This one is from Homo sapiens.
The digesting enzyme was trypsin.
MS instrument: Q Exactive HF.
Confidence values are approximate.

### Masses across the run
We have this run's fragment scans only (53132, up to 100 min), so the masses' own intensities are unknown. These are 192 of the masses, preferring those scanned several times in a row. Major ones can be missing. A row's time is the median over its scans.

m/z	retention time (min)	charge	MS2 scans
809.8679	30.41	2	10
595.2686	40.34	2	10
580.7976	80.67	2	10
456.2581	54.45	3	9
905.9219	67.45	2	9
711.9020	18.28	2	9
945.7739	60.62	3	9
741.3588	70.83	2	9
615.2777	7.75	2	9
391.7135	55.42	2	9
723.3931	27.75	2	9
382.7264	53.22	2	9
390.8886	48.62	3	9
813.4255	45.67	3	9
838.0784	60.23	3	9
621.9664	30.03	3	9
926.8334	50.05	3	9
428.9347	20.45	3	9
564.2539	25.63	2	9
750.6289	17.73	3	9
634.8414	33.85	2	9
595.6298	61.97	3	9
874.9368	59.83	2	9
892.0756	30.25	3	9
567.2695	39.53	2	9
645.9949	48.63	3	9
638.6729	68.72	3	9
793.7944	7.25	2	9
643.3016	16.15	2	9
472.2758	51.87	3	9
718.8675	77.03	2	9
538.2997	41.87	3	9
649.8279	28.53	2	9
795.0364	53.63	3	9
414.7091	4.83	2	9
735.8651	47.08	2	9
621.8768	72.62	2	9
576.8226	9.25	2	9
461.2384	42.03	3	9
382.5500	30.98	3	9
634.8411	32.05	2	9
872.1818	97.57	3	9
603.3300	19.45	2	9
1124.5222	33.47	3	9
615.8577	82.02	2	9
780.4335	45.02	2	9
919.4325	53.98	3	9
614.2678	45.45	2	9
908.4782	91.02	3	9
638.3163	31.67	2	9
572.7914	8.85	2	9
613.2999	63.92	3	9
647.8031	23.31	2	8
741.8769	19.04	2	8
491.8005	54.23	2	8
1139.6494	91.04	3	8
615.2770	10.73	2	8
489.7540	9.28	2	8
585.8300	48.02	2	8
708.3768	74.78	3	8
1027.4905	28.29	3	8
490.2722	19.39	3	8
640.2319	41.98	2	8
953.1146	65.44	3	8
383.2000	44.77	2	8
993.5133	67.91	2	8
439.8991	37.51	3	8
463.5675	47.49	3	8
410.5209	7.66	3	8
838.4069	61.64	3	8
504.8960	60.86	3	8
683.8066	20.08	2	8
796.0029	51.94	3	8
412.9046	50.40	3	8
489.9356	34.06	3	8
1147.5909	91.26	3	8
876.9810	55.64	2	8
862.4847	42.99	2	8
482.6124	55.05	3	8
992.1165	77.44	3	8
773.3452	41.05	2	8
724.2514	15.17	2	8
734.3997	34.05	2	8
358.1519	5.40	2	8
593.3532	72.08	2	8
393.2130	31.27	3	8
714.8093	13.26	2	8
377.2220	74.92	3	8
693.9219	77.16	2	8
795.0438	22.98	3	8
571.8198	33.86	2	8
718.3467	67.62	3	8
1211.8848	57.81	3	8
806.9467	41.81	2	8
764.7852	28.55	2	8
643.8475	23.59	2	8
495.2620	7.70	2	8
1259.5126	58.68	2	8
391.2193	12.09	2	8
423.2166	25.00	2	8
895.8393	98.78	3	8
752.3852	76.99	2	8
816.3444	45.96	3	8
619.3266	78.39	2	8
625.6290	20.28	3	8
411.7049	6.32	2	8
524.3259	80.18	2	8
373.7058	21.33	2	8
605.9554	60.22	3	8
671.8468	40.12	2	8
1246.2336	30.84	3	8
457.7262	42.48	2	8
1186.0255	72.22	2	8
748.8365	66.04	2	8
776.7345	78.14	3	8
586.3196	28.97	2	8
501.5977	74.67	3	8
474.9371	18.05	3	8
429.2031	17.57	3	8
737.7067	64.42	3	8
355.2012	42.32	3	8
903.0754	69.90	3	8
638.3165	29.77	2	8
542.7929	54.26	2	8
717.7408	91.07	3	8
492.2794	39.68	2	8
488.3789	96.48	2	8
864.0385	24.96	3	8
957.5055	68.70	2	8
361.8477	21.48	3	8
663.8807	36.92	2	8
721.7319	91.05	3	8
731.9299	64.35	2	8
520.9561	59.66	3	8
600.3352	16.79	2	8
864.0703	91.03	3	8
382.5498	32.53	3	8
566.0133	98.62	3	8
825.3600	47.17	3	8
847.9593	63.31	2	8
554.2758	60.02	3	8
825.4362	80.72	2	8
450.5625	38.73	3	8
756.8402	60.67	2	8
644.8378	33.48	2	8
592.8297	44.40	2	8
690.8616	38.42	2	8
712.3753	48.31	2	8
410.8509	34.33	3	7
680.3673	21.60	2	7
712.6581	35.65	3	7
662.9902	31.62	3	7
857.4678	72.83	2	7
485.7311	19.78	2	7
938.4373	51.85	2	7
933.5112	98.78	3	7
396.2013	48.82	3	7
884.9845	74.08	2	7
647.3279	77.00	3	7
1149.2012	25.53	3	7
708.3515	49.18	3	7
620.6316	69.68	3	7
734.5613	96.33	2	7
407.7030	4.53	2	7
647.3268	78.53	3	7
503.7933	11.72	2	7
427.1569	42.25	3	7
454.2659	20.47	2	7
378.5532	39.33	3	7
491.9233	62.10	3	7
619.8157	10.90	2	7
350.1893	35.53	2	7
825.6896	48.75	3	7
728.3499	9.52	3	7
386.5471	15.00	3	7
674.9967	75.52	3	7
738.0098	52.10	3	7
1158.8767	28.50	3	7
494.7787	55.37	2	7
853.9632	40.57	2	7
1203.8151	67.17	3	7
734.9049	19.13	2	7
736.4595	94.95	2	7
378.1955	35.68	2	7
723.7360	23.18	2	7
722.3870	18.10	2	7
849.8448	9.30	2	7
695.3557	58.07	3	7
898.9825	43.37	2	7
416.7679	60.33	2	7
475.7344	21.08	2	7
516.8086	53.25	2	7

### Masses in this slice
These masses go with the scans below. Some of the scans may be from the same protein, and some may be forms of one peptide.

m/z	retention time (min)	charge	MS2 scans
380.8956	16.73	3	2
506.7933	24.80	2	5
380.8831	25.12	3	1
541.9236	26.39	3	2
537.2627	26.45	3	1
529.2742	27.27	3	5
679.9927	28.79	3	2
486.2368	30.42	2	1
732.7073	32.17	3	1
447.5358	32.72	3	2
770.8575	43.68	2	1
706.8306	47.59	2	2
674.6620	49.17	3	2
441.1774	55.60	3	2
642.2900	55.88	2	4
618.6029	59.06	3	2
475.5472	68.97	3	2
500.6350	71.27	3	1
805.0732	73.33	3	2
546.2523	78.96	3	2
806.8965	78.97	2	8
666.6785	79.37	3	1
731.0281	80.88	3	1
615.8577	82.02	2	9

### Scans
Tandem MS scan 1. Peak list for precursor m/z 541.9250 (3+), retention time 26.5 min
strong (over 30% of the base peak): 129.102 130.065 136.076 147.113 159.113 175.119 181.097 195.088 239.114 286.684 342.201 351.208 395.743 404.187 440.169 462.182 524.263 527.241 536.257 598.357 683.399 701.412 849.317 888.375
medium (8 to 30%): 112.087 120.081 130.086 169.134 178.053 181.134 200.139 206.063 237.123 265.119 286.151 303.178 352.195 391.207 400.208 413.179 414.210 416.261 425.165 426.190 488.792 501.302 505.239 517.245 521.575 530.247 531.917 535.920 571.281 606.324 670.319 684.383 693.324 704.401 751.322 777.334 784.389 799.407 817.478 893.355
Assigned peaks: Imm-R-17 112.087, Imm-Y 136.076, y1 175.119, b2 239.114, y2-17 286.151, y4(2+) 286.684, y2 303.178, y5-18(2+) 342.201, y5(2+) 351.208, b3 352.195, b8(2+) 462.182, prec-18(3+) 535.920, prec-17(3+) 536.257, y5-18 683.399, y5-17 684.383, y11(2+) 693.324, y5 701.412
Peptide: THLAPYSDELRQR, carrying a potassium ion in place of a proton (+37.956 Da) at an undetermined site [90%]
Source protein: Apolipoprotein A-I (APOA1, P02647)

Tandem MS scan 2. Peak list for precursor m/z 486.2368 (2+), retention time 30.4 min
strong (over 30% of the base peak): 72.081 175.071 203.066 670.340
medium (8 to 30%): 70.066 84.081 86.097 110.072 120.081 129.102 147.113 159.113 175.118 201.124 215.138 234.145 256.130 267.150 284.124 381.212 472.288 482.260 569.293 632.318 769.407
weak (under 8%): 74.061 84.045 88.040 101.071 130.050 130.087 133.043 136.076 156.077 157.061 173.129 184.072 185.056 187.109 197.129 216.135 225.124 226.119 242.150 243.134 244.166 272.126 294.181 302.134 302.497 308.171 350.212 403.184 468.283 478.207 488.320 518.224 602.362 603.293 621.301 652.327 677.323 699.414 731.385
Assigned peaks: Imm-V 72.081, Imm-T 74.061, Imm-K-17 84.081, a1 88.040, Imm-F 120.081, y1-18 129.102, y1-17 130.087, y1 147.113, internal SV-28 159.113, internal VT-28 173.129, a2 175.071, b2-18 185.056, internal SV 187.109, internal VT 201.124, b2 203.066, y2-18 216.135, y2 234.145, b3-18 284.124, b3 302.134, y3 381.212, b4 403.184, y4 482.260, y5 569.293, y6-18 652.327, y6 670.340, y7 769.407
Peptide: DSVTSTFSK [99%]
Source protein: Apolipoprotein A-I (APOA1, P02647)

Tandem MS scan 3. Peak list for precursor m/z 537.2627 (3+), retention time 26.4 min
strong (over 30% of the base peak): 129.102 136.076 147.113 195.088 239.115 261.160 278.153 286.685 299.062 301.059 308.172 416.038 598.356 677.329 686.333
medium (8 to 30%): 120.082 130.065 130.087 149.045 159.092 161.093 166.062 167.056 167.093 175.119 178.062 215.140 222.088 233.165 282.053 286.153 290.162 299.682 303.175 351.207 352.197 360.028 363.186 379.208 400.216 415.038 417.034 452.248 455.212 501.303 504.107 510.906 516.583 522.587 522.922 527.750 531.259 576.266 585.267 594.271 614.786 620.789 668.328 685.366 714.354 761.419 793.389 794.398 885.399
Compared with scan 1, the neutral mass is about 13.99 Da lighter. Recurring here: that scan's b2, b3, y1, y2 and y4(2+). Shifted by that mass, divided by the ion's charge: scan 1's y11(2+) to 686.333.
Assigned peaks: Imm-Y 136.076, y1 175.119, b2 239.115, y2-17 286.153, y4(2+) 286.685, y2 303.175, b3 352.197, y5(2+) 363.186, y7-18(2+) 455.212, prec-18(3+) 531.259, y9-18(2+) 585.267, y9(2+) 594.271, y10-18(2+) 620.789, y11-18(2+) 677.329, y11(2+) 686.333, b8 885.399
Peptide: THLAPYSDELRQR with an aluminium ion in place of three protons (+23.958 Da) (unlocalised) [90%]
Source protein: Apolipoprotein A-I (APOA1, P02647)

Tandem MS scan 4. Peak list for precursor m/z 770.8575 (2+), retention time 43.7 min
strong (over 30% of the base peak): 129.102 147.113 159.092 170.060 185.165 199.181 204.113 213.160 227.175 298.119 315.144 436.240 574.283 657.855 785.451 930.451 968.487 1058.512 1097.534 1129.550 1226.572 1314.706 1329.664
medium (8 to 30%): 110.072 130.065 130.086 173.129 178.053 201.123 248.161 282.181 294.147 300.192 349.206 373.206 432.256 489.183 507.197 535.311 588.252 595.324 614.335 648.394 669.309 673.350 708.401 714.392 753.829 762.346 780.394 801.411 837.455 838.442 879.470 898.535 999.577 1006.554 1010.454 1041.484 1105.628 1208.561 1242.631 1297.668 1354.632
Assigned peaks: y1-18 129.102, y1-17 130.086, y1 147.113, Imm-W 159.092, b2-17 298.119, b2 315.144, y3 432.256, y4 595.324, y10-17(2+) 669.309, y5 708.401, prec-17(2+) 762.346, y6 837.455, y7 968.487, y8 1097.534, y9-18 1208.561, y9 1226.572, y10 1354.632
Peptide: WQEEMELYRQ(+0.98)K [95%]
Source protein: Apolipoprotein A-I (APOA1, P02647)

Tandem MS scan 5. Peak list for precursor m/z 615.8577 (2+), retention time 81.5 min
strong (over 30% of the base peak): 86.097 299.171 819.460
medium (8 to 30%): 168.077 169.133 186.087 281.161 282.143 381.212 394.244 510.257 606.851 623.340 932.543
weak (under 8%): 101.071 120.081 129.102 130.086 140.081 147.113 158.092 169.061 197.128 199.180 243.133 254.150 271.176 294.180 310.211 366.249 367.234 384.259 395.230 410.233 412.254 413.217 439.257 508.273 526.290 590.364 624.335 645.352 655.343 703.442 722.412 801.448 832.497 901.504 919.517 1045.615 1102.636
Assigned peaks: Imm-L/I 86.097, a1 101.071, Imm-F 120.081, y1-18 129.102, y1-17 130.086, y1 147.113, a2 158.092, b2-18 168.077, b2-17 169.061, internal PV-28 169.133, b2 186.087, internal PV 197.128, internal LE 243.133, a3 271.176, b3-18 281.161, b3-17 282.143, y2 294.180, b3 299.171, internal LPV 310.211, y3 381.212, a4 384.259, b4-18 394.244, b4-17 395.230, y7(2+) 410.233, b4 412.254, internal PVLE 439.257, y4 510.257, internal PVLES 526.290, b6-18 590.364, prec-18(2+) 606.851, y5 623.340, b7-18 703.442, y6 722.412, y7-18 801.448, y7 819.460, b8-18 832.497, b9-18 919.517, y8 932.543
Peptide: QGLLPVLESFK [99%]
Source protein: Apolipoprotein A-I (APOA1, P02647)

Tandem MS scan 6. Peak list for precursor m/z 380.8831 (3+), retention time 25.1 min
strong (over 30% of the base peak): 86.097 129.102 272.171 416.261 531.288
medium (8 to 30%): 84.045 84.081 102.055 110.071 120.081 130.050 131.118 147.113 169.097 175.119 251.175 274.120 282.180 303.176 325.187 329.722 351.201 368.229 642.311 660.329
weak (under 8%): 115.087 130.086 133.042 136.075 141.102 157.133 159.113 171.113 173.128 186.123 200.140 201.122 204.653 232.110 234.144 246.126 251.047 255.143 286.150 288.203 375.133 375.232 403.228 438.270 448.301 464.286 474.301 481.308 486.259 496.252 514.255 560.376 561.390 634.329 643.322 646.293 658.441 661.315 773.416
Assigned peaks: Imm-E-18 84.045, Imm-K-17 84.081, Imm-L/I 86.097, Imm-E 102.055, y1-17 130.050, b2 200.140, internal PAL 282.180, y2-17 286.150, y2 303.176, b4-17 351.201, b4 368.229, y3 416.261, b5-17 464.286, b5 481.308, y4-17 514.255, y4 531.288, y5 660.329, y6 773.416
Peptide: AKPALEDLRQ [98%]
Source protein: Apolipoprotein A-I (APOA1, P02647)

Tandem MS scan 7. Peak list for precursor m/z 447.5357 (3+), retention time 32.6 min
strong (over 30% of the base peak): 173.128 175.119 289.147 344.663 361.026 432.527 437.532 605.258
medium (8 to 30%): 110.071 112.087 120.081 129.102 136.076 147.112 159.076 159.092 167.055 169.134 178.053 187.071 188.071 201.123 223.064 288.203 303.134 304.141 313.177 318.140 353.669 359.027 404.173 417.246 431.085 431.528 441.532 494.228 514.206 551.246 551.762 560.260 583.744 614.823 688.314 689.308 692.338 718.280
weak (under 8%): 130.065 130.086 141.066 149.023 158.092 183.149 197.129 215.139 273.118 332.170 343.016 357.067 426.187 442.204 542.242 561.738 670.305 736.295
Assigned peaks: Imm-R-17 112.087, y1-17 158.092, a2 173.128, y1 175.119, b2 201.123, y2-17 273.118, y4(2+) 289.147, y5-18(2+) 344.663, y5(2+) 353.669, prec-18(3+) 441.532, y4-17 560.260, y9-18(2+) 561.738, b10(2+) 583.744, y10-18(2+) 605.258, y5-18 688.314, y5-17 689.308
Peptide: LSPLGEEMRDR and a calcium ion in place of two protons (+37.947 Da), position not fixed by the fragments [30%]
Source protein: Apolipoprotein A-I (APOA1, P02647), if the peptide is right

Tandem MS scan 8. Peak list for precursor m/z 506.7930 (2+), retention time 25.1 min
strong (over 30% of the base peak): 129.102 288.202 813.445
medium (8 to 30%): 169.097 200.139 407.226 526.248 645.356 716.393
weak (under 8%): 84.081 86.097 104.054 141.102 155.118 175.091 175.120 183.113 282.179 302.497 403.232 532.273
Compared with scan 6, the neutral mass is about 128.06 Da lighter. Recurring here: that scan's b2. Moved by the same mass: scan 6's y2 to 175.120 (y1 here), y3 to 288.202 (y2 here), y4 to 403.232 (y3 here), y5 to 532.273 (y4 here), y6 to 645.356 (y5 here).
Assigned peaks: Imm-K-17 84.081, Imm-L/I 86.097, internal PA-28 141.102, internal PA 169.097, y1 175.120, b2-17 183.113, b2 200.139, internal PAL 282.179, y2 288.202, y3 403.232, y7(2+) 407.226, internal PALED 526.248, y4 532.273, y5 645.356, y6 716.393, y7 813.445
Peptide: AKPALEDLR [99%]
Source protein: Apolipoprotein A-I (APOA1, P02647)

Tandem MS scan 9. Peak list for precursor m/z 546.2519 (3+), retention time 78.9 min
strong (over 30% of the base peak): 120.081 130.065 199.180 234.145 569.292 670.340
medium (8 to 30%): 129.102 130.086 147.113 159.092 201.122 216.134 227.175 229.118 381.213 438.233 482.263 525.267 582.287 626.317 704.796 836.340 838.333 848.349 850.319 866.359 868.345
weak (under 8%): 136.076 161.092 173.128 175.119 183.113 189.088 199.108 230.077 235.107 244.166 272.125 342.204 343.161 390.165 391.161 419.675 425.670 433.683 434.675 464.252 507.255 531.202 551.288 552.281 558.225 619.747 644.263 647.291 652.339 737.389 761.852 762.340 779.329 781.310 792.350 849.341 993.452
Compared with scan 2, this peptide measures about 665.27 Da heavier. Recurring here: that scan's y1, y2, y3, y4, y5 and y6. Shifted by that mass: scan 2's b2 to 868.345 (b7 here).
Assigned peaks: Imm-F 120.081, y1-18 129.102, y1-17 130.086, y1 147.113, Imm-W 159.092, internal TS-28 161.092, internal VT-28 173.128, internal VT-18 183.113, internal TS 189.088, a2 199.180, internal VT 201.122, y2-18 216.134, b2 227.175, internal LD 229.118, internal DN 230.077, y2 234.145, internal FS 235.107, b3 342.204, internal LDN 343.161, y3 381.213, b4-18 438.233, y4-18 464.252, y4 482.263, y5-18 551.288, y5 569.292, y6 670.340, y13(2+) 762.340, b6 781.310, b7 868.345
Peptide: LLDNWDSVTSTFSK with an aluminium ion in place of three protons (+23.958 Da) (unlocalised) [90%]
Source protein: Apolipoprotein A-I (APOA1, P02647)

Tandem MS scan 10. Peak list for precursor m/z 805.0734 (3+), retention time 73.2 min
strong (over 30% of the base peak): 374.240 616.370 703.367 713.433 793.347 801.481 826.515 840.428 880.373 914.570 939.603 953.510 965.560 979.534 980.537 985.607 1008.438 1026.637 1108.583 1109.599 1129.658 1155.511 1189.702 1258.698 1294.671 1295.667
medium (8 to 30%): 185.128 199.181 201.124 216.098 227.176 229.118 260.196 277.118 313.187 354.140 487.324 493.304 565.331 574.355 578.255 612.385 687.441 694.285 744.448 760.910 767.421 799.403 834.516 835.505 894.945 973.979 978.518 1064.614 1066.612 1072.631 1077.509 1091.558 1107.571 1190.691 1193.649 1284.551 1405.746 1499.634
Assigned peaks: internal AL 185.128, internal SQ 216.098, y2 260.196, internal FE 277.118, y3 374.240, y4 487.324, y9(2+) 493.304, y11(2+) 565.331, b10(2+) 578.255, y5 616.370, b6 694.285, y6 744.448, y14(2+) 767.421, b7 793.347, prec-17(3+) 799.403, y7 801.481, b8 880.373, y8 914.570, y9 985.607, b9 1008.438, y10 1072.631, b20(2+) 1077.509, y11 1129.658, b10 1155.511, y12 1258.698, b11 1284.551, y13 1405.746, b14 1499.634
Peptide: DSGRDYVSQFEGSALGKQ(+0.98)LNLK [98%]
Source protein: Apolipoprotein A-I (APOA1, P02647)

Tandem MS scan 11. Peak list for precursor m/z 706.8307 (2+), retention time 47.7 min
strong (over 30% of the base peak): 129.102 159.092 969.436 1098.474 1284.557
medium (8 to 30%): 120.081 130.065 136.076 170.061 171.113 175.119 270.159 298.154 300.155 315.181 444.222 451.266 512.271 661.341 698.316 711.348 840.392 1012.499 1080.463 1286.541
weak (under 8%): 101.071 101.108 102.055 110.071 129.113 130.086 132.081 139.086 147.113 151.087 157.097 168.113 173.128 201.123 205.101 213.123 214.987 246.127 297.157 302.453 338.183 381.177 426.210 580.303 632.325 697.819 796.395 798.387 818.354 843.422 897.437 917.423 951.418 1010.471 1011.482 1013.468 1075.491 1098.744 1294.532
Assigned peaks: a1 101.108, Imm-E 102.055, Imm-R 129.113, Imm-Y 136.076, Imm-W 159.092, y1 175.119, b2-17 298.154, b2 315.181, y2 338.183, b3-18 426.210, b3 444.222, y3 451.266, y4 580.303, prec-18(2+) 697.819, prec-17(2+) 698.316, y5 711.348, y6 840.392, y7-18 951.418, y7 969.436, y8-18 1080.463, y8 1098.474, y9 1284.557
Peptide: KWQ(+0.98)EEMELYR [99%]
Source protein: Apolipoprotein A-I (APOA1, P02647)

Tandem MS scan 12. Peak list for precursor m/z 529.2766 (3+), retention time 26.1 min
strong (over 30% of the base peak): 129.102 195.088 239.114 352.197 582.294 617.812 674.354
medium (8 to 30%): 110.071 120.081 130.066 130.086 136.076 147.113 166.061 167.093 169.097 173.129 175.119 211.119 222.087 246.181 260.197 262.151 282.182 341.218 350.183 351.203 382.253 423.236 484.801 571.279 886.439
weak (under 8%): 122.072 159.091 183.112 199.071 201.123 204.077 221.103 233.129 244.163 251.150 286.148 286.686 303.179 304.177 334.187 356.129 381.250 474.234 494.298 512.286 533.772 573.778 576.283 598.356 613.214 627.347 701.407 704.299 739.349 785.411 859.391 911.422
Relative to scan 3, the neutral mass is about 23.96 Da lighter. Shared peaks include that scan's b2, b3, y1, y2 and y4(2+). Shifted by that mass, divided by the ion's charge: that scan's y5(2+) to 351.203, y9(2+) to 582.294, y11(2+) to 674.354.
Assigned peaks: Imm-H 110.071, Imm-Y 136.076, internal AP 169.097, y1 175.119, a2 211.119, b2-18 221.103, b2 239.114, internal HL 251.150, internal LAP 282.182, y2-17 286.148, y4(2+) 286.686, y2 303.179, b3-18 334.187, y5(2+) 351.203, b3 352.197, b4 423.236, y8(2+) 533.772, y9-17(2+) 573.778, y9(2+) 582.294, y10(2+) 617.812, y11(2+) 674.354, y5 701.407, y7-17 886.439
Peptide: THLAPYSDELRQR [99%]
Source protein: Apolipoprotein A-I (APOA1, P02647)

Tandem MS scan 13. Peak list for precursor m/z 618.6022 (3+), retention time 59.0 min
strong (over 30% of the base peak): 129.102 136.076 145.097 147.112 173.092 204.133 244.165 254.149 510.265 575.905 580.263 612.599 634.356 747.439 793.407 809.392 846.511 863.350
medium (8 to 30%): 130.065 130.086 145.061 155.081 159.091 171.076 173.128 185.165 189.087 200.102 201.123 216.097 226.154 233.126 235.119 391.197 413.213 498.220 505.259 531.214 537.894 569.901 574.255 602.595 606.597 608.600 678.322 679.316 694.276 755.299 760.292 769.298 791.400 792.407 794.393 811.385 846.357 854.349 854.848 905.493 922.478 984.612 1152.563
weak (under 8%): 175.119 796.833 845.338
Assigned peaks: y1-18 129.102, y1-17 130.086, Imm-Y 136.076, y1 147.112, y2 204.133, internal GSA 216.097, b5 531.214, y16(3+) 580.263, prec-18(3+) 612.599, b6 694.276, b14-18(2+) 760.292, b14(2+) 769.298, b16-18(2+) 845.338, y8 846.357, b16(2+) 854.349, b16(2+) 13C 854.848, b8-17 863.350
Peptide: DSGRDYVSQFEGSALGK, carrying a calcium ion in place of two protons (+37.947 Da) at an undetermined site [40%]
Source protein: Apolipoprotein A-I (APOA1, P02647), if the peptide is right

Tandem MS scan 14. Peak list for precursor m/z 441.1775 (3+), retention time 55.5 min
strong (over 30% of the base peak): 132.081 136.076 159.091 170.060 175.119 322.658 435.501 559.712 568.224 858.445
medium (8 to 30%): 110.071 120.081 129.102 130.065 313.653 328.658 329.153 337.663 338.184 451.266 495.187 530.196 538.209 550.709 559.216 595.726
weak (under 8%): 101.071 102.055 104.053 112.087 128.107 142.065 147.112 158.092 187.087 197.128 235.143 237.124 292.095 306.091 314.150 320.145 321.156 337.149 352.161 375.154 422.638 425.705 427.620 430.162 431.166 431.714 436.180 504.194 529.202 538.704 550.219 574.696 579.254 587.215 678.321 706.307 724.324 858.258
Compared with scan 11, the neutral mass is about 91.14 Da lighter. Recurring here: scan 11's y1, y2 and y3.
Assigned peaks: Imm-Q 101.071, Imm-E 102.055, Imm-M 104.053, Imm-R-17 112.087, Imm-Y 136.076, y1-17 158.092, Imm-W 159.091, y1 175.119, y2-17 321.156, y2 338.184, y5(2+) 375.154, prec-17(3+) 435.501, y3 451.266, y7-18(2+) 495.187, y7(2+) 504.194, y8-18(2+) 559.216, y8-17(2+) 559.712, y8(2+) 568.224
Peptide: WQEEMELYR + a calcium ion in place of two protons (+37.947 Da) (site open) [90%]
Source protein: Apolipoprotein A-I (APOA1, P02647)

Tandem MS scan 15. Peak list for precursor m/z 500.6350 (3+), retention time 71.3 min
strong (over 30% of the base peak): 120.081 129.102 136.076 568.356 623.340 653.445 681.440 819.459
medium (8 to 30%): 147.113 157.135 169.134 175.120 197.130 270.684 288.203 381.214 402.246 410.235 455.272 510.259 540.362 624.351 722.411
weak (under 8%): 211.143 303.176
Relative to scan 5, this peptide measures about 269.18 Da heavier. Recurring here: scan 5's y1, y3, y4, y5, y6, y7 and y7(2+). Shifted by that mass: scan 5's b2 to 455.272 (b4 here), b3 to 568.356 (b5 here), b4 to 681.440 (b6 here).
Assigned peaks: Imm-F 120.081, y1-18 129.102, y1 147.113, internal PV-28 169.134, internal PV 197.130, internal LP 211.143, y3 381.214, y7(2+) 410.235, b4 455.272, y4 510.259, a5 540.362, b5 568.356, y5 623.340, a6 653.445, b6 681.440, y6 722.411, y7 819.459
Peptide: LRQGLLPVLESFK [99%]
Source protein: Apolipoprotein A-I (APOA1, P02647)

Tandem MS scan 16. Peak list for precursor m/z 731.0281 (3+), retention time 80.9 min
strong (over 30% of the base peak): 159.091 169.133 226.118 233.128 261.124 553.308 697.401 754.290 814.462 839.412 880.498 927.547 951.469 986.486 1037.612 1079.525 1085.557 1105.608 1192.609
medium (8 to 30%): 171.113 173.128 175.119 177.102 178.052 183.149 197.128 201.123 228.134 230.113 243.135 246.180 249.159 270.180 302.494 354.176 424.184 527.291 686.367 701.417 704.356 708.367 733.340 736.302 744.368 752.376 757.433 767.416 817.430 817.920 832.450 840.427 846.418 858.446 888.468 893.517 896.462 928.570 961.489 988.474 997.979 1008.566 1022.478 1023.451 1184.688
Assigned peaks: Imm-W 159.091, a2 169.133, y1 175.119, b2 197.128, a3 270.180, y6 704.356, b12(2+) 744.368, y7 832.450, y8 961.489, y16(2+) 997.979
Peptide: PVTQEFWDNLEKETEGLR [60%]
Source protein: Apolipoprotein A-I (APOA1, P02647), if the peptide is right

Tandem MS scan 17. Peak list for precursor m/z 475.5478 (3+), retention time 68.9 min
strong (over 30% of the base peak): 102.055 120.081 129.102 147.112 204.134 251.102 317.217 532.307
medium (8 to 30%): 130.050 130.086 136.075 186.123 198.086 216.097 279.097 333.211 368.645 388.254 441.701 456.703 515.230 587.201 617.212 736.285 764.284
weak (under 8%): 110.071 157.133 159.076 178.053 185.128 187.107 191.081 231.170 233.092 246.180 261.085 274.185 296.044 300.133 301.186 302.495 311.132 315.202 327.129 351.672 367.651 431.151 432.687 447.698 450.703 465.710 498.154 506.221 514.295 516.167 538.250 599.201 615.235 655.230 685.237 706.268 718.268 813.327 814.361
Assigned peaks: no ion series assigned
Peptide: no peptide assigned

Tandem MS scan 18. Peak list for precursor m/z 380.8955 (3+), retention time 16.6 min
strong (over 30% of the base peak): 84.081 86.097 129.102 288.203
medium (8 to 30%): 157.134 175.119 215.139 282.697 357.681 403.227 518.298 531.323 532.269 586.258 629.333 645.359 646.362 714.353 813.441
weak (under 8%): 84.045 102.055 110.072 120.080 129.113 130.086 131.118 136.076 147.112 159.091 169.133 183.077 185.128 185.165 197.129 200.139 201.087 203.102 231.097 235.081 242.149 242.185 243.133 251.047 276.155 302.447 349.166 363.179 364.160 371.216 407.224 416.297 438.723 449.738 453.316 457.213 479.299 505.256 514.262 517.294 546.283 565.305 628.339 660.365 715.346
Compared with scan 8, the neutral mass is about 128.09 Da heavier. Shared peaks include that scan's y1, y2, y3, y4, y5, y7 and y7(2+).
Assigned peaks: Imm-E-18 84.045, Imm-K-17 84.081, Imm-L/I 86.097, Imm-E 102.055, Imm-R 129.113, y1 175.119, b2 200.139, y2 288.203, y3 403.227, y7(2+) 407.224, b5-17 479.299, y4-18 514.262, y4 532.269, y5-17 628.339, y5 645.359, y7 813.441
Peptide: KAKPALEDLR [99%]
Source protein: Apolipoprotein A-I (APOA1, P02647)

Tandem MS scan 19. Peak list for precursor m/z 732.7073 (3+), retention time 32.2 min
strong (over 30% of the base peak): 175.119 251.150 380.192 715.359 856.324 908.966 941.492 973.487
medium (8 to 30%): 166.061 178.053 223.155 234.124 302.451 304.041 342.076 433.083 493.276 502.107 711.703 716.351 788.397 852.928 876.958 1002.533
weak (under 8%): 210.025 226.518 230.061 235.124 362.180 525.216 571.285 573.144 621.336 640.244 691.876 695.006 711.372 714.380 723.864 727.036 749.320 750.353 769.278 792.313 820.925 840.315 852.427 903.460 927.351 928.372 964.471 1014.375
Assigned peaks: y1 175.119, a2 223.155, b2 251.150, b3-18 362.180, b3 380.192, b4 493.276, b5 621.336, prec-64(3+) 711.372, y12-17(2+) 715.359, prec-17(3+) 727.036, y13(2+) 788.397, y14(2+) 852.427, y14(2+) 13C 852.928, y15(2+) 908.966, y16-64(2+) 941.492, y16(2+) 973.487
Peptide: LHELQEKLSPLGEEM(+15.99)RDR [90%]
Source protein: Apolipoprotein A-I (APOA1, P02647)

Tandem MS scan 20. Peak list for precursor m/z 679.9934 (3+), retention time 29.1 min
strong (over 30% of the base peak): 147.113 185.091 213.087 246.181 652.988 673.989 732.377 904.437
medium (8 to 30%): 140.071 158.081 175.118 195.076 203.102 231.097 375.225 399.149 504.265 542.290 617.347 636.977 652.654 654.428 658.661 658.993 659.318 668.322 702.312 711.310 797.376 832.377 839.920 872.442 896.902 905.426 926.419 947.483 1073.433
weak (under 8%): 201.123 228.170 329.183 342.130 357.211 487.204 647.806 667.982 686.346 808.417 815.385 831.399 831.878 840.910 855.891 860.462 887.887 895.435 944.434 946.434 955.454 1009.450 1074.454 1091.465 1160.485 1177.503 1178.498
Assigned peaks: y1 147.113, a2 203.102, b2-18 213.087, y2-18 228.170, b2 231.097, y2 246.181, b3-18 342.130, y3-18 357.211, y3 375.225, b4-18 399.149, internal DLEE 487.204, y4 504.265, y5 617.347, y16(3+) 636.977, prec-64(3+) 658.661, prec-64(3+) 13C 658.993, prec-18(3+) 673.989, b6 686.346, b12-18(2+) 702.312, b12(2+) 711.310, y6 732.377, b7-18 797.376, b7 815.385, y14-17(2+) 831.399, b14(2+) 832.377, y14(2+) 839.920, y7 860.462, y15-64(2+) 872.442, b15-18(2+) 887.887, y15-18(2+) 895.435, b15(2+) 896.902, y15(2+) 904.437, b8-18 926.419, b8 944.434, b16(2+) 946.434, b9 1091.465, b10-18 1160.485, b10 1178.498
Peptide: ETEGLRQ(+0.98)EM(+15.99)SKDLEEVK [98%]
Source protein: Apolipoprotein A-I (APOA1, P02647)

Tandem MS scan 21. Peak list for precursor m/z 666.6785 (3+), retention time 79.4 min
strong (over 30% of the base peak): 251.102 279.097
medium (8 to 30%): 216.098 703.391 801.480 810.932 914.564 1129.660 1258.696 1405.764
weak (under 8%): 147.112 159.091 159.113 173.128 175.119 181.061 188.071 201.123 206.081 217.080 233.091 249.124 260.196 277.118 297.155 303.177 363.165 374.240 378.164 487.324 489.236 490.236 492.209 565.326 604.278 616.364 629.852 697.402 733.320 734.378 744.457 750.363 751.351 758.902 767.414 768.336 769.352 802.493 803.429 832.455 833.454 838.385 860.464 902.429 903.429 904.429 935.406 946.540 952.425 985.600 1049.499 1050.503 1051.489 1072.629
Relative to scan 10, this peptide measures about 415.18 Da lighter. Recurring here: scan 10's y8, y9, y10, y11, y11(2+), y12, y13 and y14(2+). Moved by the same mass: that scan's b6 to 279.097 (b2 here), b7 to 378.164 (b3 here).
Assigned peaks: y1 147.112, internal SQ 216.098, internal FE-28 249.124, a2 251.102, y2 260.196, internal FE 277.118, b2 279.097, internal SQF 363.165, y3 374.240, b3 378.164, y4 487.324, internal SQFE 492.209, y11(2+) 565.326, y5 616.364, y12(2+) 629.852, y13(2+) 703.391, y6 744.457, y14-17(2+) 758.902, y14(2+) 767.414, y7 801.480, y15(2+) 810.932, y16(2+) 860.464, y8 914.564, y9 985.600, y10 1072.629, y11 1129.660, y12 1258.696, y13 1405.764
Peptide: DYVSQFEGSALGKQ(+0.98)LNLK [99%]
Source protein: Apolipoprotein A-I (APOA1, P02647)

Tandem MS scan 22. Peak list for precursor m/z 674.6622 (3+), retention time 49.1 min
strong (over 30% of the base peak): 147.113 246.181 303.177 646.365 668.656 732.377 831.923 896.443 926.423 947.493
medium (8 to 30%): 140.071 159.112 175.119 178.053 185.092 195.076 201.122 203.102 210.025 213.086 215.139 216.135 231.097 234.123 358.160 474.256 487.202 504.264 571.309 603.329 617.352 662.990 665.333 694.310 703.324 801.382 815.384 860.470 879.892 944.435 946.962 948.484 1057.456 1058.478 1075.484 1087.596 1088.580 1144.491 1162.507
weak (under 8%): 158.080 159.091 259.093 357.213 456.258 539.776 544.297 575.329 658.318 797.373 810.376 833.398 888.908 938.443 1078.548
Against scan 20, the neutral mass is about 15.99 Da lighter. Shared peaks include that scan's b7, b8, y1, y2, y4, y5, y6 and y7. Moved by the same mass, divided by the ion's charge: that scan's b9 to 1075.484, b10 to 1162.507, b12(2+) to 703.324, b15(2+) to 888.908, b16(2+) to 938.443.
Assigned peaks: y1 147.113, a2 203.102, b2-18 213.086, internal SK 216.135, b2 231.097, y2 246.181, internal Q(+0.98)E 259.093, y3-18 357.213, internal DLE 358.160, internal EGLR 456.258, y8(2+) 474.256, internal DLEE 487.202, y4 504.264, y9(2+) 539.776, y5 617.352, prec-18(3+) 668.656, b12-18(2+) 694.310, b12(2+) 703.324, y6 732.377, b7-18 797.373, b7 815.384, y14(2+) 831.923, y7 860.470, b15-18(2+) 879.892, b15(2+) 888.908, y15(2+) 896.443, b8-18 926.423, b16(2+) 938.443, b8 944.435, y16(2+) 946.962, y8 947.493, b9-18 1057.456, b9 1075.484, y9 1078.548, b10-18 1144.491, b10 1162.507
Peptide: ETEGLRQ(+0.98)EMSKDLEEVK [90%]
Source protein: Apolipoprotein A-I (APOA1, P02647)

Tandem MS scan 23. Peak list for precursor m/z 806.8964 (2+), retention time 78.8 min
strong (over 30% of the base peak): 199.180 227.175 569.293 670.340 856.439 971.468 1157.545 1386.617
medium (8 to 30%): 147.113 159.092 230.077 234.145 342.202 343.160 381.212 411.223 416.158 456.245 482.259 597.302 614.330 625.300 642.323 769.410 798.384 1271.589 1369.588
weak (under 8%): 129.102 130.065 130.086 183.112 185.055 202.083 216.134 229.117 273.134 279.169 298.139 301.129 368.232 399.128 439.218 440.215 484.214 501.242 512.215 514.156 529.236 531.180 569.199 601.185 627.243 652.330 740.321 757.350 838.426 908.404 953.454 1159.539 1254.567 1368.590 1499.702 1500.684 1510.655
Relative to scan 9, this peptide measures about 23.96 Da lighter. The peaks in common include scan 9's b2, b3, y1, y2, y3, y4, y5 and y6. Shifted by that mass: scan 9's b6 to 757.350.
Assigned peaks: y1-18 129.102, y1-17 130.086, y1 147.113, Imm-W 159.092, a2 199.180, internal DN-28 202.083, y2-18 216.134, b2 227.175, internal LD 229.117, internal DN 230.077, y2 234.145, internal NW-28 273.134, internal NW 301.129, b3 342.202, internal LDN 343.160, y3 381.212, internal DNW 416.158, b4-17 439.218, b4 456.245, y4 482.259, internal DNWD 531.180, y5 569.293, a5 614.330, b5-17 625.300, b5 642.323, y6-18 652.330, y6 670.340, b6-17 740.321, b6 757.350, y7 769.410, prec-17(2+) 798.384, y8-18 838.426, y8 856.439, y9-18 953.454, y9 971.468, y10 1157.545, y11-17 1254.567, y11 1271.589, y12-17 1369.588, y12 1386.617, y13 1499.702
Peptide: LLDNWDSVTSTFSK [99%]
Source protein: Apolipoprotein A-I (APOA1, P02647)

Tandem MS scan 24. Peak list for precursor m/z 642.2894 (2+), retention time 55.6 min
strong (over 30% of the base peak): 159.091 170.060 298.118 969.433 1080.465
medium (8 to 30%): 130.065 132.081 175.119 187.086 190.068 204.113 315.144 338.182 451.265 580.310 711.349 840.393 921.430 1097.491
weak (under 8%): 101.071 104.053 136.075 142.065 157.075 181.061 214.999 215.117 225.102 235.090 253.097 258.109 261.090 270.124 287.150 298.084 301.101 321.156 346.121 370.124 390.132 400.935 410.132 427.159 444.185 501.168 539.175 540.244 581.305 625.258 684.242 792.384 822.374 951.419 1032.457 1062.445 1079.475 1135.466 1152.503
Relative to scan 14, this peptide measures about 37.95 Da lighter. The peaks in common include scan 14's y1, y2 and y3.
Assigned peaks: Imm-Q 101.071, Imm-M 104.053, Imm-Y 136.075, Imm-W 159.091, y1 175.119, internal QE 258.109, internal EM 261.090, a2 287.150, b2-17 298.118, b2 315.144, y2-17 321.156, y2 338.182, internal EEM 390.132, b3-17 427.159, b3 444.185, y3 451.265, y8-18(2+) 540.244, y4 580.310, y5 711.349, y6-18 822.374, y6 840.393, y7-18 951.419, y7 969.433, y8-18 1079.475, y8-17 1080.465, y8 1097.491
Peptide: WQEEMELYR [99%]
Source protein: Apolipoprotein A-I (APOA1, P02647)

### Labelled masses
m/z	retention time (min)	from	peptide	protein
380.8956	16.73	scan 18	KAKPALEDLR	APOA1
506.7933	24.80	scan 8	AKPALEDLR	APOA1
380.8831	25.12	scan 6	AKPALEDLRQ	APOA1
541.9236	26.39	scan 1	THLAPYSDELRQR, carrying a potassium ion in place of a proton (+37.956 Da) at an undetermined site	APOA1
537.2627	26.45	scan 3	THLAPYSDELRQR + an aluminium ion in place of three protons (+23.958 Da) (site open)	APOA1
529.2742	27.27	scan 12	THLAPYSDELRQR	APOA1
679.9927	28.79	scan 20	ETEGLRQ(+0.98)EM(+15.99)SKDLEEVK	APOA1
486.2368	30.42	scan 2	DSVTSTFSK	APOA1
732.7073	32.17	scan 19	LHELQEKLSPLGEEM(+15.99)RDR	APOA1
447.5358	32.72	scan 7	LSPLGEEMRDR + a calcium ion in place of two protons (+37.947 Da) (site open) (only a guess)	APOA1, if the peptide is right
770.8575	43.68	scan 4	WQEEMELYRQ(+0.98)K	APOA1
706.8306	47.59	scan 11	KWQ(+0.98)EEMELYR	APOA1
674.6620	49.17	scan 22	ETEGLRQ(+0.98)EMSKDLEEVK	APOA1
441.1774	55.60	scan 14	WQEEMELYR + a calcium ion in place of two protons (+37.947 Da) (site open)	APOA1
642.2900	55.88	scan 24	WQEEMELYR	APOA1
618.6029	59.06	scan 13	DSGRDYVSQFEGSALGK + a calcium ion in place of two protons (+37.947 Da) (site open) (only a guess)	APOA1, if the peptide is right
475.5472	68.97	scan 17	not assigned	-
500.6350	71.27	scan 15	LRQGLLPVLESFK	APOA1
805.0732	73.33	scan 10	DSGRDYVSQFEGSALGKQ(+0.98)LNLK	APOA1
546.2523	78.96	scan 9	LLDNWDSVTSTFSK with an aluminium ion in place of three protons (+23.958 Da); the site is not settled	APOA1
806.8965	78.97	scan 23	LLDNWDSVTSTFSK	APOA1
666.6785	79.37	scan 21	DYVSQFEGSALGKQ(+0.98)LNLK	APOA1
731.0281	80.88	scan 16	PVTQEFWDNLEKETEGLR (uncertain)	APOA1, if the peptide is right
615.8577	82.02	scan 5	QGLLPVLESFK	APOA1

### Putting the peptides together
- Scans 1, 2, 3, 4, 5, 6, 8, 9, 10, 11, 12, 14, 15, 18, 19, 20, 21, 22, 23 and 24: 15 peptides of Apolipoprotein A-I (APOA1, P02647). These scans cover residues 48-83, 102-118, 131-142, 158-175, 185-197 and 230-250 of its 267 residues. Scans 7, 13 and 16 may belong here too.